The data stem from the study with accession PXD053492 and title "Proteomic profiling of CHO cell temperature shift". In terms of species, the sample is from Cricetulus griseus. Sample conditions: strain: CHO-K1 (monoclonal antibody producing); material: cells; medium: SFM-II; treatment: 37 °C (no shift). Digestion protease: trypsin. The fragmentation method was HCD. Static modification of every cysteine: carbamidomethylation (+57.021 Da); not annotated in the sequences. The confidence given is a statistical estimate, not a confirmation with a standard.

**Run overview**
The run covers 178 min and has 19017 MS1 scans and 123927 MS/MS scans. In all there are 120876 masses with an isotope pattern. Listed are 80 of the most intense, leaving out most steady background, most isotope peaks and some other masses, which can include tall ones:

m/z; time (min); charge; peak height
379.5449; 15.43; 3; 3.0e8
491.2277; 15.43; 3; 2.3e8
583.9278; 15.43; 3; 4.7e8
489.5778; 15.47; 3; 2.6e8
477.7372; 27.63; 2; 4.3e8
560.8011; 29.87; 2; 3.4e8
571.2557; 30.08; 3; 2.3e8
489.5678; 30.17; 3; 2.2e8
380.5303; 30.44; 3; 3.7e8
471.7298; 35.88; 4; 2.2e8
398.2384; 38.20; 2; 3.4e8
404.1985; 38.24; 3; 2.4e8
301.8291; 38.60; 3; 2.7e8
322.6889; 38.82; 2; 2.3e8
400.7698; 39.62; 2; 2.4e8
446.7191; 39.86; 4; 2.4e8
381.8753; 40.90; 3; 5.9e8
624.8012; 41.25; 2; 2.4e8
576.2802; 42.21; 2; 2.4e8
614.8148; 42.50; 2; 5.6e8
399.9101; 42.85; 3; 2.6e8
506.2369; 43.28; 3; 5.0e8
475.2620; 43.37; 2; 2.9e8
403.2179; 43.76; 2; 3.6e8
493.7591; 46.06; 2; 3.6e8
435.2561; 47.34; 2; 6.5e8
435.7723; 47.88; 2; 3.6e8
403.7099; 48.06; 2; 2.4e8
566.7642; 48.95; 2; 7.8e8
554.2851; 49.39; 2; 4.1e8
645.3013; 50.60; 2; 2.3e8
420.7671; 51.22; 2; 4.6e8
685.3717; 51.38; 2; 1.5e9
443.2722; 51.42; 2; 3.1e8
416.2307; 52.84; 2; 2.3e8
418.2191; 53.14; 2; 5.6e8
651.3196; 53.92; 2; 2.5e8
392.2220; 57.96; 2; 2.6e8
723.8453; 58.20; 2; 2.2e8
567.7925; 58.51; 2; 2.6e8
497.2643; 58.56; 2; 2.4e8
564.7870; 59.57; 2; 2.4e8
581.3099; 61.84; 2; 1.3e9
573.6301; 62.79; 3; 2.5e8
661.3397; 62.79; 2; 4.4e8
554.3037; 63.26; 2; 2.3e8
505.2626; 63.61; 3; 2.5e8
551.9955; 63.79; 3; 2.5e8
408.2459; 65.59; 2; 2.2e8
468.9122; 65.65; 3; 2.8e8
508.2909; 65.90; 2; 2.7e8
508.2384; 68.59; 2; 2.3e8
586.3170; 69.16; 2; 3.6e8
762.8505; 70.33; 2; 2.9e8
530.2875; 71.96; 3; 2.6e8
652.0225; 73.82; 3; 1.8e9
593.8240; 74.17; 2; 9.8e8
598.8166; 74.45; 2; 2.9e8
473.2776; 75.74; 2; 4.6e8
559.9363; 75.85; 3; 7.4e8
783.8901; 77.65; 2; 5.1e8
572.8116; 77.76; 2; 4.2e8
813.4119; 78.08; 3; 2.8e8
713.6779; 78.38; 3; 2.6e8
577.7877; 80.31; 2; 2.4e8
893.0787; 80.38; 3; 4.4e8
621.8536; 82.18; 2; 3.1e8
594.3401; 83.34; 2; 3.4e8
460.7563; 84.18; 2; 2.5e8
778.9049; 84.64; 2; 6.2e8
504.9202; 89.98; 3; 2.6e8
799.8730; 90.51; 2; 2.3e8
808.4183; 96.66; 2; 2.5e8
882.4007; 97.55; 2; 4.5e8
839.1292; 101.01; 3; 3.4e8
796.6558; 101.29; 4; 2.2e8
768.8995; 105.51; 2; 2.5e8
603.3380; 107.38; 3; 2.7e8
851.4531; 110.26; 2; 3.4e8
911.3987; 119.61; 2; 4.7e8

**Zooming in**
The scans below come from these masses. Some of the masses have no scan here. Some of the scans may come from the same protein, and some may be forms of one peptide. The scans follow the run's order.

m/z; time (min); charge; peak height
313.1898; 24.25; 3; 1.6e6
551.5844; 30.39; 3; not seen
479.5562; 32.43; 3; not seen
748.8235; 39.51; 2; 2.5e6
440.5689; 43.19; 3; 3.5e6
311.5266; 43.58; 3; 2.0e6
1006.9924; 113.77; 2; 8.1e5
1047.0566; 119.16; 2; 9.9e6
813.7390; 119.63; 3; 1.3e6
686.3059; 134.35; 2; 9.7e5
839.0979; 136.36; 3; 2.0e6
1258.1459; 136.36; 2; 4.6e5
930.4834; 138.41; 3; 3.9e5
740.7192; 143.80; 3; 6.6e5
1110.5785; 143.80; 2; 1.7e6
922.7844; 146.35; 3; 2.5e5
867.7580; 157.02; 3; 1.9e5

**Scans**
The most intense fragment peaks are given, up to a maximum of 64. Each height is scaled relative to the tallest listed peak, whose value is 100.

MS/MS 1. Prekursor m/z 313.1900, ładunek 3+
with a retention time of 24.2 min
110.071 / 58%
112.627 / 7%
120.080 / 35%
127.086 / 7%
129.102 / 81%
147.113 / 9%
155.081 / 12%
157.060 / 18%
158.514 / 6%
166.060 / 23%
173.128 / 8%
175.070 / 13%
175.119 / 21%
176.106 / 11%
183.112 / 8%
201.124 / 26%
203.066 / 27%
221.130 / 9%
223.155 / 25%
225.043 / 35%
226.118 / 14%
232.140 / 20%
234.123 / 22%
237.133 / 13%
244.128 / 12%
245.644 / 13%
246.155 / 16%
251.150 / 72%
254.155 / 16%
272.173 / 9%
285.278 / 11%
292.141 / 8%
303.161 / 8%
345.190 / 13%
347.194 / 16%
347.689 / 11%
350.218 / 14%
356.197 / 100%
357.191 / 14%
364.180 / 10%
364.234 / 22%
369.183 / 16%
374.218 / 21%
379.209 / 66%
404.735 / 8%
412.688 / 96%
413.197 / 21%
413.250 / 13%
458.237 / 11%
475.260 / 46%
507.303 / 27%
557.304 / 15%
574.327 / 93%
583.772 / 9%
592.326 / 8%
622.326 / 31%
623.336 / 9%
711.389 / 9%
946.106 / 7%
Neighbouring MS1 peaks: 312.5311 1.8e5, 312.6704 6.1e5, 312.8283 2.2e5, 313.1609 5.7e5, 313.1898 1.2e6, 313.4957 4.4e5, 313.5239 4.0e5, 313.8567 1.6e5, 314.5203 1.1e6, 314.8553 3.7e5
ID: ILHVTQAR
P(correct): 99%
Other candidates: none
Protein: Transmembrane protein 126A (H671_3g9106, A0A061IB23)
Matched peaks: imm. H at 110.071 | y1 at 175.119 | y2 at 246.155 | y6-H2O++ at 347.194 | y6-NH3++ at 347.689 | int. LHV at 350.218 | y6++ at 356.197 | y3-NH3 at 357.191 | b3 at 364.234 | y3 at 374.218 | y4-NH3 at 458.237 | y4 at 475.260 | y5-NH3 at 557.304 | y5 at 574.327 | y6 at 711.389

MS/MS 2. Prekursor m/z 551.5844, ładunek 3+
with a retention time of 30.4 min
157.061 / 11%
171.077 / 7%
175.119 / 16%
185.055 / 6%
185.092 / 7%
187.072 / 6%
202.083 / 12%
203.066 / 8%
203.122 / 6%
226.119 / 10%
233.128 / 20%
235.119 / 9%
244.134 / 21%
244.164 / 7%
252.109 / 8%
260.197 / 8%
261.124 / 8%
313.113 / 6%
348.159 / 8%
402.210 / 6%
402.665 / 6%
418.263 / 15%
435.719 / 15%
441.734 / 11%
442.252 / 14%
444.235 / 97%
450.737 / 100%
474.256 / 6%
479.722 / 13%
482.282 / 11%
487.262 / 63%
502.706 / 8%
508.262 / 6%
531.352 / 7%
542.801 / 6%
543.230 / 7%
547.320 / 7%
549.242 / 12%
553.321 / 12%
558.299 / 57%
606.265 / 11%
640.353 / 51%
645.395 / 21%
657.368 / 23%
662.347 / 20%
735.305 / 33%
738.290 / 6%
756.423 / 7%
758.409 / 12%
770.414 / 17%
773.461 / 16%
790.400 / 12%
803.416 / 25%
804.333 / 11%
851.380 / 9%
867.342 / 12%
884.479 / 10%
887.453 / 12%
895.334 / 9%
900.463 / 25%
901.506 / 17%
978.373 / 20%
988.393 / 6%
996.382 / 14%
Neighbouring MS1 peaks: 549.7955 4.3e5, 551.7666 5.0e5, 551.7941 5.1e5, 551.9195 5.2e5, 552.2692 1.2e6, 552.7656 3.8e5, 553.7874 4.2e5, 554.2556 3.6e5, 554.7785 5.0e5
ID: RNYDGECTVAPTNR
P(correct): 99%
Other candidates: none
Protein: Nuclear pore complex protein Nup160 (Nup160, A0A8C2MZK6)
Matched peaks: y1 at 175.119 | y4++ at 244.134 | y4 at 487.262 | b4 at 549.242 | y5 at 558.299 | b5 at 606.265 | y6 at 657.368 | b6 at 735.305 | y7 at 758.409 | a7 at 867.342 | b7 at 895.334 | b8-H2O at 978.373 | b8 at 996.382
Probable second peptide in the scan: SNQQNLGTIK, 2+, precursor 551.80. Ions: b2 at 202.083 | y2 at 260.197 | y4 at 418.263 | y5 at 531.352 | y6 at 645.395 | y8 at 901.506

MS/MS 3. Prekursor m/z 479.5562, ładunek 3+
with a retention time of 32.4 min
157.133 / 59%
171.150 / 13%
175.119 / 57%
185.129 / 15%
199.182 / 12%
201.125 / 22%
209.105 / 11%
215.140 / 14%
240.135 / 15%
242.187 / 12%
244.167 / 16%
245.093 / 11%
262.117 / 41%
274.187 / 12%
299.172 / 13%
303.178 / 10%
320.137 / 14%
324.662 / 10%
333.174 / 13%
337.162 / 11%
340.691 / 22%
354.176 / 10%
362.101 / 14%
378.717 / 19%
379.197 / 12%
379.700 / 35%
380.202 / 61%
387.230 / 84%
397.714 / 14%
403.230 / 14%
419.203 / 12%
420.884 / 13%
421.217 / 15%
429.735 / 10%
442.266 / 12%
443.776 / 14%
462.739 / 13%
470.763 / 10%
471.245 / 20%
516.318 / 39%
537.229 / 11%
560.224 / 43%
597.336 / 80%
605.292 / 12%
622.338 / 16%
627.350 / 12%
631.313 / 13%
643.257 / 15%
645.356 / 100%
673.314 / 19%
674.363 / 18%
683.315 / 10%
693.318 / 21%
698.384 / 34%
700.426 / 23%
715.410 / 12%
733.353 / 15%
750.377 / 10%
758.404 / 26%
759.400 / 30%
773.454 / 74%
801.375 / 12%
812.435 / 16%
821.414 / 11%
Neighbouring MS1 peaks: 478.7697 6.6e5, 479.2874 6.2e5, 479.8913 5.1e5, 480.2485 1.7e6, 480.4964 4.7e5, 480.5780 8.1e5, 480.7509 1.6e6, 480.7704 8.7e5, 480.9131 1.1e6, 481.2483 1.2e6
ID: RQCDLAGVETCK
P(correct): 90%
Other candidates: none
Protein: Leucine carboxyl methyltransferase 1 (Lcmt1, G3II57)
Matched peaks: b5++ at 337.162 | y4 at 537.229 | b4 at 560.224 | b5 at 673.314 | y6 at 693.318 | b7 at 801.375

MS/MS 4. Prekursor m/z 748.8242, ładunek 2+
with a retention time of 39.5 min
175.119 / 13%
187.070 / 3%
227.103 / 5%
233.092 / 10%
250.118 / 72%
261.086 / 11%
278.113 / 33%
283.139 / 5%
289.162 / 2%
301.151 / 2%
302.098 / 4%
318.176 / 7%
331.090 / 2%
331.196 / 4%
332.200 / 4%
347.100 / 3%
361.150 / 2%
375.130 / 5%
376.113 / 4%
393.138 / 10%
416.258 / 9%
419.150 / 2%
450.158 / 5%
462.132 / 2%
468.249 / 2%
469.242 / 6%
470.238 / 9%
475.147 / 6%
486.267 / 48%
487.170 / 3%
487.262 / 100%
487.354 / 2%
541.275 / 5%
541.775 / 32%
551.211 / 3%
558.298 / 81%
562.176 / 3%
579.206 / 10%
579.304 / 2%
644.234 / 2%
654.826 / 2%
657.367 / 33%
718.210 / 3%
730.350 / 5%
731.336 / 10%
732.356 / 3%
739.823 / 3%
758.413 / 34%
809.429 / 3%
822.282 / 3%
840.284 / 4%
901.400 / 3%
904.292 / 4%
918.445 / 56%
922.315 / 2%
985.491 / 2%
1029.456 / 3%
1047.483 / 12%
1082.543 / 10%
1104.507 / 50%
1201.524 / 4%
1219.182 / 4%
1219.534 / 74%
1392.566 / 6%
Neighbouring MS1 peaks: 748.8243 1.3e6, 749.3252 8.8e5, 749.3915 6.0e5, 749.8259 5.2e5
Against scan 2, the neutral mass is about 156.10 Da lighter. The peaks in common include that scan's y1, y4, y5, y6 and y7. Shifted by that mass: scan 2's b4 to 393.138 (b3 here), b5 to 450.158 (b4 here), b6 to 579.206 (b5 here), b8 to 840.284 (b7 here).
ID: NYDGECTVAPTNR
P(correct): 99%
Other candidates: none
Protein: Nuclear pore complex protein Nup160 (Nup160, A0A8C2MZK6)
Matched peaks: y1 at 175.119 | int. GE at 187.070 | a2 at 250.118 | b2-NH3 at 261.086 | b2 at 278.113 | y2 at 289.162 | int. DGE at 302.098 | int. GEC at 347.100 | int. CTV at 361.150 | b3-H2O at 375.130 | b3-NH3 at 376.113 | b3 at 393.138 | b4 at 450.158 | int. DGEC at 462.132 | y4-NH3 at 470.238 | y4 at 487.262 | y5-NH3 at 541.275 | a5 at 551.211 | y5 at 558.298 | b5-NH3 at 562.176 | b5 at 579.206 | y6 at 657.367 | precursor-H2O++ at 739.823 | y7 at 758.413 | b7 at 840.284 | y8 at 918.445 | b8-NH3 at 922.315 | y9 at 1047.483 | y10 at 1104.507 | y11-H2O at 1201.524 | y11 at 1219.534

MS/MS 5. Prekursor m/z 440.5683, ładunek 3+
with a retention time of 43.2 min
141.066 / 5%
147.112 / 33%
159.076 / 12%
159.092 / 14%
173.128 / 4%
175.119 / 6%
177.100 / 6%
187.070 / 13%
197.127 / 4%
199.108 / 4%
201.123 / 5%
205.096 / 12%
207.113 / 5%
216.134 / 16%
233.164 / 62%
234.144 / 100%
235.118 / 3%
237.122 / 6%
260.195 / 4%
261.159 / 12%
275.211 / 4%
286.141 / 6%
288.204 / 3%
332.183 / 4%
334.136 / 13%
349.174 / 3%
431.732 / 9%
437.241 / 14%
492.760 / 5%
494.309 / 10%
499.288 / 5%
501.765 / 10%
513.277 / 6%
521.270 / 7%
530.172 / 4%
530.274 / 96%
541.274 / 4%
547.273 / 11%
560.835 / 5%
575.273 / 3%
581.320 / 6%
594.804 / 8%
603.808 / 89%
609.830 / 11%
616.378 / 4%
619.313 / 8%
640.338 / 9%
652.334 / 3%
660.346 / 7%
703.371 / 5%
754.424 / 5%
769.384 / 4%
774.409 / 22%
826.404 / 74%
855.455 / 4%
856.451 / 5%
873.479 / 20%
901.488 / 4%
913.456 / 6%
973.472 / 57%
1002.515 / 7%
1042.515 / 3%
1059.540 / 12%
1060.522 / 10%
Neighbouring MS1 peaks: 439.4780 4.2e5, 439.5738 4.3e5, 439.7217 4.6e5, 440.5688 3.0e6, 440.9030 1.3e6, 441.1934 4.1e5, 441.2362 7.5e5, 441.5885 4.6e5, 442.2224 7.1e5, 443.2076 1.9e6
ID: IFGEVARPTDSK
P(correct): 99%
Other candidates: none
Protein: Small ribosomal subunit protein mS33 (Mrps33, G3HGK4)
Matched peaks: y1 at 147.112 | int. GE-CO at 159.076 | int. FG-CO at 177.100 | int. GE at 187.070 | int. PT at 199.108 | int. FG at 205.096 | y2-H2O at 216.134 | a2 at 233.164 | y2 at 234.144 | b2 at 261.159 | int. GEV at 286.141 | int. FGE at 334.136 | y3 at 349.174 | y8++ at 437.241 | y9-H2O++ at 492.760 | y9++ at 501.765 | y10-H2O++ at 521.270 | y10++ at 530.274 | y5 at 547.273 | y11-H2O++ at 594.804 | y11++ at 603.808 | precursor++ at 660.346 | y6 at 703.371 | y7 at 774.409 | y8-NH3 at 856.451 | y8 at 873.479 | y9 at 1002.515 | y10-NH3 at 1042.515 | y10 at 1059.540

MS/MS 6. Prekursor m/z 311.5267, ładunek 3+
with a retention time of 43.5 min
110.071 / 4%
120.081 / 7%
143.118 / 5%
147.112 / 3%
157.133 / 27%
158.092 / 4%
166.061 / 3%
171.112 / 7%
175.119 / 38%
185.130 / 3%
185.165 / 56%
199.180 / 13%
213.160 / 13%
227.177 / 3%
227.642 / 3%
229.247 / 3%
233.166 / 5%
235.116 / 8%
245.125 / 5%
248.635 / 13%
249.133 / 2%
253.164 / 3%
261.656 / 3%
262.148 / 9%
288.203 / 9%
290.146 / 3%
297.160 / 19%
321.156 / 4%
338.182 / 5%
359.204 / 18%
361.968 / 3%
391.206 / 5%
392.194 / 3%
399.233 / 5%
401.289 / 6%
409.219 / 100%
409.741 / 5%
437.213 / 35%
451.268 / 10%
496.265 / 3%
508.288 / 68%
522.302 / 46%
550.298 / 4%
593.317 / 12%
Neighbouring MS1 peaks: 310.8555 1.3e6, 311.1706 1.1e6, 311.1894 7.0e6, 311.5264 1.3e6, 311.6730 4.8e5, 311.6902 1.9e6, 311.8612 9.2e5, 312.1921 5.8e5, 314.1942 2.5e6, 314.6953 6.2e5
ID: LILPHPSR
P(correct): 99%
Other candidates: none
Protein: Nuclear pore complex protein Nup160 (Nup160, A0A8C2MZK6)
Matched peaks: imm. H at 110.071 | y1-NH3 at 158.092 | y1 at 175.119 | a2 at 199.180 | b2 at 227.177 | y2-NH3 at 245.125 | y4++ at 248.635 | y2 at 262.148 | y5++ at 297.160 | y3 at 359.204 | y4 at 496.265 | y5 at 593.317

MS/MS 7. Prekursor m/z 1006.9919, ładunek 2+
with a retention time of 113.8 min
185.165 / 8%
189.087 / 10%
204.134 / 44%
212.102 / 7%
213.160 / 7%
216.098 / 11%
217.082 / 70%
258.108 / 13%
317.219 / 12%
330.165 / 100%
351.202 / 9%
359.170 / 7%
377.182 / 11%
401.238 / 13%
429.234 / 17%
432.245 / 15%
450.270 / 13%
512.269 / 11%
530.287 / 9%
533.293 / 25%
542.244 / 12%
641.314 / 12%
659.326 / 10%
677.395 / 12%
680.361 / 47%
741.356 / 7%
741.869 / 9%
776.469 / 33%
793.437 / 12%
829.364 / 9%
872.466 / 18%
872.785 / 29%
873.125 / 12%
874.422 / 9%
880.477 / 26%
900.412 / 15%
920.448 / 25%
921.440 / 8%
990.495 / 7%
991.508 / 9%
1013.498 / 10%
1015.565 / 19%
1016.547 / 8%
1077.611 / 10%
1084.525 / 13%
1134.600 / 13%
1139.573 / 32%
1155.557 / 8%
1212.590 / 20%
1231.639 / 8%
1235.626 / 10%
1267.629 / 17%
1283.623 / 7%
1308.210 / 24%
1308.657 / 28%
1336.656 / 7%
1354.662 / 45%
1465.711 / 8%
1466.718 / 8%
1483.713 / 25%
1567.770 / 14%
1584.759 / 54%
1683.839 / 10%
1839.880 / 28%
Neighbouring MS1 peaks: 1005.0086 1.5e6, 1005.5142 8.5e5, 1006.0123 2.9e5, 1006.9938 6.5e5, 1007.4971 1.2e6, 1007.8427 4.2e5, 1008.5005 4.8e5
ID: SELVTESQMQSIFTDIGK
P(correct): 99%
Other candidates: none
Protein: Nuclear pore complex protein Nup160 (Nup160, A0A8C2MZK6)
Matched peaks: int. LV-CO at 185.165 | a2 at 189.087 | y2 at 204.134 | int. LV at 213.160 | int. SQ at 216.098 | b2 at 217.082 | y3 at 317.219 | b3 at 330.165 | a4 at 401.238 | b4 at 429.234 | y4 at 432.245 | b5-H2O at 512.269 | b5 at 530.287 | y5 at 533.293 | b6-H2O at 641.314 | b6 at 659.326 | y6 at 680.361 | y7 at 793.437 | b8 at 874.422 | y8 at 880.477 | y9-NH3 at 991.508 | y10 at 1139.573 | y11 at 1267.629 | y12-H2O at 1336.656 | y12 at 1354.662 | y13-H2O at 1465.711 | y13-H2O M+1 at 1466.718 | y13 at 1483.713 | y14 at 1584.759 | y15 at 1683.839

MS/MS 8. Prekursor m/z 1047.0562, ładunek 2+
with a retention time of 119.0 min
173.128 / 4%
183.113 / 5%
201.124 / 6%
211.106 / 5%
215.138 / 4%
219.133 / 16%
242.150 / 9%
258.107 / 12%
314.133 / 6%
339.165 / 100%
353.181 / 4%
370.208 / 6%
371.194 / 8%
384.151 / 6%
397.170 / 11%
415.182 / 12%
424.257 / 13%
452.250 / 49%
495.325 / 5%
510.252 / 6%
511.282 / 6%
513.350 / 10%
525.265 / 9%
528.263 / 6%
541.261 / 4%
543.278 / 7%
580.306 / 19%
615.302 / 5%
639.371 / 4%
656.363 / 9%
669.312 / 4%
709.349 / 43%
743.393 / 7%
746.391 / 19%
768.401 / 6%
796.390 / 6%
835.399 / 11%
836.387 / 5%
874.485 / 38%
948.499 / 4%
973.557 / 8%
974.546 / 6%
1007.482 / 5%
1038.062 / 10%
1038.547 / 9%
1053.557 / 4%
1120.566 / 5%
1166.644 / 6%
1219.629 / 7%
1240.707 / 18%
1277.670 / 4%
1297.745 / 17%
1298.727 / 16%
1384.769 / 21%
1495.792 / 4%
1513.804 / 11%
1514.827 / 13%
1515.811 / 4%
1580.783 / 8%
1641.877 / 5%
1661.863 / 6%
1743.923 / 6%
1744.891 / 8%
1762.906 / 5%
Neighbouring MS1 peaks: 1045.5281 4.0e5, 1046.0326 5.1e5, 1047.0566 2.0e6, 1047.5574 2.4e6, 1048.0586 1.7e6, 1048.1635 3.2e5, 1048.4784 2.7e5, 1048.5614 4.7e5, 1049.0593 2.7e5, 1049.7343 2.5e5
ID: LSARIFGEVARPTDSKSMK
P(correct): 90%
Other candidates: none
Protein: Small ribosomal subunit protein mS33 (Mrps33, G3HGK4)
Matched peaks: a2 at 173.128 | b2-H2O at 183.113 | b2 at 201.124 | int. PTD at 314.133 | y9++ at 525.265 | y5 at 580.306 | y7 at 796.390 | b8 at 874.485 | b9 at 973.557 | precursor-H2O++ at 1038.062 | precursor-NH3++ at 1038.547 | y10 at 1120.566 | y11 at 1219.629 | b12 at 1297.745 | b14-H2O at 1495.792 | b14 at 1513.804

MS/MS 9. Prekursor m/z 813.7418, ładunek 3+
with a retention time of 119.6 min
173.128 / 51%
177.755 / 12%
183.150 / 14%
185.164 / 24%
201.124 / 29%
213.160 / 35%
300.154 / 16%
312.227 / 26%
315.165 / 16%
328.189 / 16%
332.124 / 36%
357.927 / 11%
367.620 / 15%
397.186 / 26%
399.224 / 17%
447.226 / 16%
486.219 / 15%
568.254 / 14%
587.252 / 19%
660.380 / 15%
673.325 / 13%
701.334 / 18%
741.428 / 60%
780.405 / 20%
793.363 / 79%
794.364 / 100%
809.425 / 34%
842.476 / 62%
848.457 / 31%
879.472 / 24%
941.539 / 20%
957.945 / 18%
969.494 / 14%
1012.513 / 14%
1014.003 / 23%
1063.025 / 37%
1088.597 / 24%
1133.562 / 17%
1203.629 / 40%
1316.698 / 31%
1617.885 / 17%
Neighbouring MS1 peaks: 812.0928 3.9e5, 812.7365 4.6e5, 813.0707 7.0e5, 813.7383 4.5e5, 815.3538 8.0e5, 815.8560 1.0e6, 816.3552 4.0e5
ID: unknown
Seems to contain ions of: VLVLDFVTPTPLGTR, 2+, precursor 814.47. Ions: b2 at 213.160 | b3 at 312.227 | y7 at 741.428 | y8 at 842.476 | y9 at 941.539 | y11 at 1203.629

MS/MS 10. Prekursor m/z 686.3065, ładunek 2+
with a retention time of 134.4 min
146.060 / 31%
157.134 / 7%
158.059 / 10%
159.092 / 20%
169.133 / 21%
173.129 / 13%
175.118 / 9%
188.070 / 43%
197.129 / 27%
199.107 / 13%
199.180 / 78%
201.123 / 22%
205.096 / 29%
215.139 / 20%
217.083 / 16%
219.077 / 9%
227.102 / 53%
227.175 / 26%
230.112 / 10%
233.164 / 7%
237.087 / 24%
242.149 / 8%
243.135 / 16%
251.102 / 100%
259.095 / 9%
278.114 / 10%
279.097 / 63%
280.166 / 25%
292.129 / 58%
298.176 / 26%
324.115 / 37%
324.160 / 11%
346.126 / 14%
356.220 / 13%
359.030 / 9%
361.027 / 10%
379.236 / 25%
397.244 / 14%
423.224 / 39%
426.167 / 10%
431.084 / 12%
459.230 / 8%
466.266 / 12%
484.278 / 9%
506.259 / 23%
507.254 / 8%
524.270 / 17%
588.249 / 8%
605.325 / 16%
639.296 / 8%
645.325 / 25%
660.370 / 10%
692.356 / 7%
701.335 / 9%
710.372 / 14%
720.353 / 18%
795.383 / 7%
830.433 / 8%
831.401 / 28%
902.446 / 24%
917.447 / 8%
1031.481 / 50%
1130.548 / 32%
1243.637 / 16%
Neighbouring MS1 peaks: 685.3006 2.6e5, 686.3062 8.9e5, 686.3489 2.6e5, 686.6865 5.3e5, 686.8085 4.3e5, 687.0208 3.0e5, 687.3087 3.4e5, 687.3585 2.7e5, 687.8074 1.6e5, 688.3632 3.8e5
ID: no peptide assigned
Seems to contain ions of: LLELSEELVEAWWFHR, 3+, precursor 686.35. Ions: y1 at 175.118 | b2 at 227.175 | b3 at 356.220 | y4 at 645.325 | y5 at 831.401 | y6 at 902.446 | y7 at 1031.481 | y8 at 1130.548 | y9 at 1243.637

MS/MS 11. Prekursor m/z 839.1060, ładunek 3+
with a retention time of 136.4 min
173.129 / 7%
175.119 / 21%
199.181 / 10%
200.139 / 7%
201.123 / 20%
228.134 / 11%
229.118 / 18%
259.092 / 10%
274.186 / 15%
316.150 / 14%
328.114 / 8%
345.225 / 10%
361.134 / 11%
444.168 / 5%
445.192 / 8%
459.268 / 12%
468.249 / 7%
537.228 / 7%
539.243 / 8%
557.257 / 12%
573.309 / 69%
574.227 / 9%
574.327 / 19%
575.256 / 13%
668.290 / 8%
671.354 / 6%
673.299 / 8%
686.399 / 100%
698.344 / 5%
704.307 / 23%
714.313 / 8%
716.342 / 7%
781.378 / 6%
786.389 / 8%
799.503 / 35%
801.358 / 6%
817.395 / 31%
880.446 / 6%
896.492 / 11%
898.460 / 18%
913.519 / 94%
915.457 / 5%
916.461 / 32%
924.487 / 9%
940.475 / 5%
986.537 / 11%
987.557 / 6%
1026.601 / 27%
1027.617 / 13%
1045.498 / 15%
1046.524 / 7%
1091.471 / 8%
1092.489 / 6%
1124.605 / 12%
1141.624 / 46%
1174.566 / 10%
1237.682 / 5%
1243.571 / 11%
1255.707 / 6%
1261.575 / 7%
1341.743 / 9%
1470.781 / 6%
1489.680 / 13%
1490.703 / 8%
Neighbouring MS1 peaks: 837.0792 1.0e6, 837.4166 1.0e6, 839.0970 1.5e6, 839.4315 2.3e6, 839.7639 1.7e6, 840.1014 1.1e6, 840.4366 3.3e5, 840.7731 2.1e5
ID: TSGDTLELVEESLDINLLNNAVR
P(correct): 90%
Other candidates: none
Protein: Nuclear pore complex protein Nup160 (Nup160, A0A8C2MZK6)
Matched peaks: int. SL-CO at 173.129 | y1 at 175.119 | int. IN-CO at 200.139 | int. SL at 201.123 | int. IN at 228.134 | int. VE at 229.118 | int. EE at 259.092 | y2 at 274.186 | int. SLD at 316.150 | y3 at 345.225 | b4 at 361.134 | b5-H2O at 444.168 | int. VEES at 445.192 | y4 at 459.268 | b6-H2O at 557.257 | y5 at 573.309 | b6 at 575.256 | y6 at 686.399 | b7 at 704.307 | b8 at 817.395 | y8-NH3 at 896.492 | b9-H2O at 898.460 | y8 at 913.519 | b9 at 916.461 | y9 at 1026.601 | b10 at 1045.498 | y10-NH3 at 1124.605 | y10 at 1141.624 | y11-NH3 at 1237.682 | b12-H2O at 1243.571 | b12 at 1261.575 | y12 at 1341.743 | y13 at 1470.781 | b14 at 1489.680

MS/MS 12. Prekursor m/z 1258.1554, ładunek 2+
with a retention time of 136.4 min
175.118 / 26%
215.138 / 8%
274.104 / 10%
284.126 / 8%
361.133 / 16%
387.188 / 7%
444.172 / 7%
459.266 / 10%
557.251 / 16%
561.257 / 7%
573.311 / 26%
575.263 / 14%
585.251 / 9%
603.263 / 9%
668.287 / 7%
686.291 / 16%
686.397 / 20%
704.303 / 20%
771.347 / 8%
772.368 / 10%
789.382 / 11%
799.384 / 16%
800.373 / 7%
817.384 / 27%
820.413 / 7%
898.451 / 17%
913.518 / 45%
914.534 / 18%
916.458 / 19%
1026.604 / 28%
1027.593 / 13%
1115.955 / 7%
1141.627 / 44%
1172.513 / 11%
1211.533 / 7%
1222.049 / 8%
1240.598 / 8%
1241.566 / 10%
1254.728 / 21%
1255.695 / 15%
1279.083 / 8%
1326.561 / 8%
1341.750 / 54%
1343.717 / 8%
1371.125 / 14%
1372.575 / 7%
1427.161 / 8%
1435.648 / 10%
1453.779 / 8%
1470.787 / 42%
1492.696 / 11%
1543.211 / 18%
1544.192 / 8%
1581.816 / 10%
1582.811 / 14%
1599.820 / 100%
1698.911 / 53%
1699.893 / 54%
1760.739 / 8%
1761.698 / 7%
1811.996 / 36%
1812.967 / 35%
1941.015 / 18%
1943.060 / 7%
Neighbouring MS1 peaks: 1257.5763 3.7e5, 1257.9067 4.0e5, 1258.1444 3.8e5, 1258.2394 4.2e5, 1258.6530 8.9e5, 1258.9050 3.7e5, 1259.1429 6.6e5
The same neutral mass as scan 11, at another charge and at about the same time. Recurring here: scan 11's y4, y5, y6, y8, y9, y10, y12 and y13.
ID: TSGDTLELVEESLDINLLNNAVR
P(correct): 90%
Other candidates: none
Protein: Nuclear pore complex protein Nup160 (Nup160, A0A8C2MZK6)
Matched peaks: y1 at 175.118 | int. TL at 215.138 | int. GDT at 274.104 | b4 at 361.133 | int. GDTL at 387.188 | b5-H2O at 444.172 | y4 at 459.266 | b6-H2O at 557.251 | y5 at 573.311 | b6 at 575.263 | b7-H2O at 686.291 | y6 at 686.397 | b7 at 704.303 | b8-H2O at 799.384 | b8 at 817.384 | b9-H2O at 898.451 | y8 at 913.518 | b9 at 916.458 | y9 at 1026.604 | y10 at 1141.627 | y11 at 1254.728 | y12 at 1341.750 | y13-NH3 at 1453.779 | y13 at 1470.787 | y14-H2O at 1581.816 | y14-NH3 at 1582.811 | y14 at 1599.820 | y15 at 1698.911 | y16 at 1811.996 | y17 at 1941.015

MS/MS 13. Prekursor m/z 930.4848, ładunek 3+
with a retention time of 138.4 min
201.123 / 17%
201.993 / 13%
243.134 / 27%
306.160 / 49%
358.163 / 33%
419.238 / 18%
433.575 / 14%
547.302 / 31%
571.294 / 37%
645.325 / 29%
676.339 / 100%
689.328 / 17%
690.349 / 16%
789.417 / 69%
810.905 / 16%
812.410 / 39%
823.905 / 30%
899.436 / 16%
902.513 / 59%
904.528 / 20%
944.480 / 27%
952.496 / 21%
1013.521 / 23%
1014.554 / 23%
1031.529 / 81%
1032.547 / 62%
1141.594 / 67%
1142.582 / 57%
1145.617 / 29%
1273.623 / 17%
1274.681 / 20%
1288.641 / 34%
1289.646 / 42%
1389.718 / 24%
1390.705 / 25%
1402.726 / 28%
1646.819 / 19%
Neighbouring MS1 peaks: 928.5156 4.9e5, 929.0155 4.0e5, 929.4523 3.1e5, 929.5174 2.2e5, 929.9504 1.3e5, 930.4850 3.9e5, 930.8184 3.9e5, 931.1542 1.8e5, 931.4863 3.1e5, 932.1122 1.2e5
ID: AEVNRIESLEFLDELELLEQLMR
P(correct): 90%
Other candidates: none
Protein: Leucine carboxyl methyltransferase 1 (Lcmt1, G3II57)
Matched peaks: y2 at 306.160 | int. LDE at 358.163 | y3 at 419.238 | y4 at 547.302 | b10++ at 571.294 | y5 at 676.339 | y6 at 789.417 | y7 at 902.513 | b16++ at 944.480 | b10 at 1141.594 | b11 at 1288.641 | b11 M+1 at 1289.646

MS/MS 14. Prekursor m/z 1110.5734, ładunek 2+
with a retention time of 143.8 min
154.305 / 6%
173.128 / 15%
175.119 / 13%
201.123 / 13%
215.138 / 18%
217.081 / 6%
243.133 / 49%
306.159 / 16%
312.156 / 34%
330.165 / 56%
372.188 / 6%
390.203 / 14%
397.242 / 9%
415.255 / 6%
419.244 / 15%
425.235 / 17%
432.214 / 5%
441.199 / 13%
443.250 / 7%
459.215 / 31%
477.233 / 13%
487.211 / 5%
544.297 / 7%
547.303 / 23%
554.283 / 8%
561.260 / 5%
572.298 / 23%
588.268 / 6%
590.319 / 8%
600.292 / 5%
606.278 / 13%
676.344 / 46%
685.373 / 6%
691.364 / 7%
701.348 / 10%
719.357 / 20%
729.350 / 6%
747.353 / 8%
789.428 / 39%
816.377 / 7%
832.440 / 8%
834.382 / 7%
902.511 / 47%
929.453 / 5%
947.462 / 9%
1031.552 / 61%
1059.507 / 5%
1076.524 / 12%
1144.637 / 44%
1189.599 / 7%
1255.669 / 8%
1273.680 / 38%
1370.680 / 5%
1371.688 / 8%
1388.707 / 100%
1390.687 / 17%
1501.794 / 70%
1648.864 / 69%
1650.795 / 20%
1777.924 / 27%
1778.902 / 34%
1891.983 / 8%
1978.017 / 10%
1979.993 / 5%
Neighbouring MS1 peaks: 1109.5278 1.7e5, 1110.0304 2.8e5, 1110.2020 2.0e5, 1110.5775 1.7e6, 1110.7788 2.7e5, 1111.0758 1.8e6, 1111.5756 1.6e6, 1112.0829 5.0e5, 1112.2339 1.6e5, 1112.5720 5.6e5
Relative to scan 13, this peptide measures about 569.30 Da lighter. Shared peaks include that scan's y2, y3, y4, y5, y6 and y7. Moved by the same mass: that scan's b10 to 572.298 (b5 here), b11 to 719.357 (b6 here).
ID: IESLEFLDELELLEQLMR
P(correct): 99%
Other candidates: none
Protein: Leucine carboxyl methyltransferase 1 (Lcmt1, G3II57)
Matched peaks: int. SL-CO at 173.128 | y1 at 175.119 | int. SL at 201.123 | a2 at 215.138 | int. ES at 217.081 | b2 at 243.133 | y2 at 306.159 | b3-H2O at 312.156 | b3 at 330.165 | int. LEF at 390.203 | a4 at 415.255 | y3 at 419.244 | b4-H2O at 425.235 | b4 at 443.250 | int. SLEF at 477.233 | a5 at 544.297 | y4 at 547.303 | b5-H2O at 554.283 | b5 at 572.298 | y5 at 676.344 | a6 at 691.364 | b6-H2O at 701.348 | b6 at 719.357 | y6 at 789.428 | b7 at 832.440 | y7 at 902.511 | b8-H2O at 929.453 | b8 at 947.462 | y8 at 1031.552 | b9 at 1076.524 | y9 at 1144.637 | b10 at 1189.599 | y10-H2O at 1255.669 | y10 at 1273.680 | y11-NH3 at 1371.688 | y11 at 1388.707 | y12 at 1501.794 | y13 at 1648.864 | y16 at 1978.017

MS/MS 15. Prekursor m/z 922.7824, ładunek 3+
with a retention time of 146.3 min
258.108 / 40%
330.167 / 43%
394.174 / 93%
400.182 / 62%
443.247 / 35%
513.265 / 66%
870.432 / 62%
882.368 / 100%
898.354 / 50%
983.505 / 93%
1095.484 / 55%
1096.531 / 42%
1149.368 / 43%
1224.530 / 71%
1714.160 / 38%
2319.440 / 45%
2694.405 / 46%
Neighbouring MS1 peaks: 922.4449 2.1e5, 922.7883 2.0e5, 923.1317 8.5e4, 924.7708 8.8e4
ID: AAEQILEDLITIDVENVM[Oxidation]EDICSK isolated at M+2
P(correct): 90%
Other candidates: none
Protein: Nuclear pore complex protein Nup160 (Nup160, A0A8C2MZK6)
Matched peaks: int. EQ at 258.108 | int. TID at 330.167 | y3 at 394.174 | b4 at 400.182 | int. DLIT at 443.247 | b5 at 513.265 | y7 at 898.354 | b9 at 983.505

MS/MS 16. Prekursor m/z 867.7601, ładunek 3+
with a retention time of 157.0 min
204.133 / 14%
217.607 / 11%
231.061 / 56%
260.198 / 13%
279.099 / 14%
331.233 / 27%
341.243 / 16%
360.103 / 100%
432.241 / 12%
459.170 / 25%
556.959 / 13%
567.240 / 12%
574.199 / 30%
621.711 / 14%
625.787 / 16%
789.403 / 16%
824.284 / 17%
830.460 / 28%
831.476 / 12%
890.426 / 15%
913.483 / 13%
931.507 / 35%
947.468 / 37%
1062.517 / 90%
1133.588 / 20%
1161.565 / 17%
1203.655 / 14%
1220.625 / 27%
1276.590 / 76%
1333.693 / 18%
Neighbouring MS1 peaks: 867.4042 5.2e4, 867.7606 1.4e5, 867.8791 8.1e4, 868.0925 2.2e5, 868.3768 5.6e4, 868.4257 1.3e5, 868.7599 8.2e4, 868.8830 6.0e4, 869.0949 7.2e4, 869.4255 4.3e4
ID: no reliable match

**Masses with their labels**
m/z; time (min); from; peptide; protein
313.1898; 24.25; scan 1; ILHVTQAR; Transmembrane protein 126A (A0A061IB23)
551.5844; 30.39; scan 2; RNYDGECTVAPTNR; Nup160
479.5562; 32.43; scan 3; RQCDLAGVETCK; Lcmt1
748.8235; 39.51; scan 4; NYDGECTVAPTNR; Nup160
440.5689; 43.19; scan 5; IFGEVARPTDSK; Mrps33
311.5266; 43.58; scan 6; LILPHPSR; Nup160
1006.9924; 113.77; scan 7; SELVTESQMQSIFTDIGK; Nup160
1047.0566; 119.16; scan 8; LSARIFGEVARPTDSKSMK; Mrps33
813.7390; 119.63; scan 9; unknown; -
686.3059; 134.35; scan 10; unknown; -
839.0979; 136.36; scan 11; TSGDTLELVEESLDINLLNNAVR; Nup160
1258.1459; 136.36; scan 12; TSGDTLELVEESLDINLLNNAVR; Nup160
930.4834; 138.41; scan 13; AEVNRIESLEFLDELELLEQLMR; Lcmt1
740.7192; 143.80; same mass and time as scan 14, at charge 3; IESLEFLDELELLEQLMR; Lcmt1
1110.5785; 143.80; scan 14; IESLEFLDELELLEQLMR; Lcmt1
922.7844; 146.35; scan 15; AAEQILEDLITIDVENVM[Oxidation]EDICSK isolated at M+2; Nup160
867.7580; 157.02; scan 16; unknown; -

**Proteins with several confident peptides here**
- Scans 2, 4, 6, 7, 11, 12 and 15: 6 peptides of Nuclear pore complex protein Nup160 (Nup160, A0A8C2MZK6). These scans cover residues 73-95, 130-137, 141-158, 604-627 and 1126-1139 of its 1402 residues.
- Scans 3, 13 and 14: 3 peptides of Leucine carboxyl methyltransferase 1 (Lcmt1, G3II57). These scans cover residues 242-253 and 285-307 of its 328 residues.
- Scans 5 and 8: 2 peptides of Small ribosomal subunit protein mS33 (Mrps33, G3HGK4). These scans cover residues 14-32 of its 107 residues.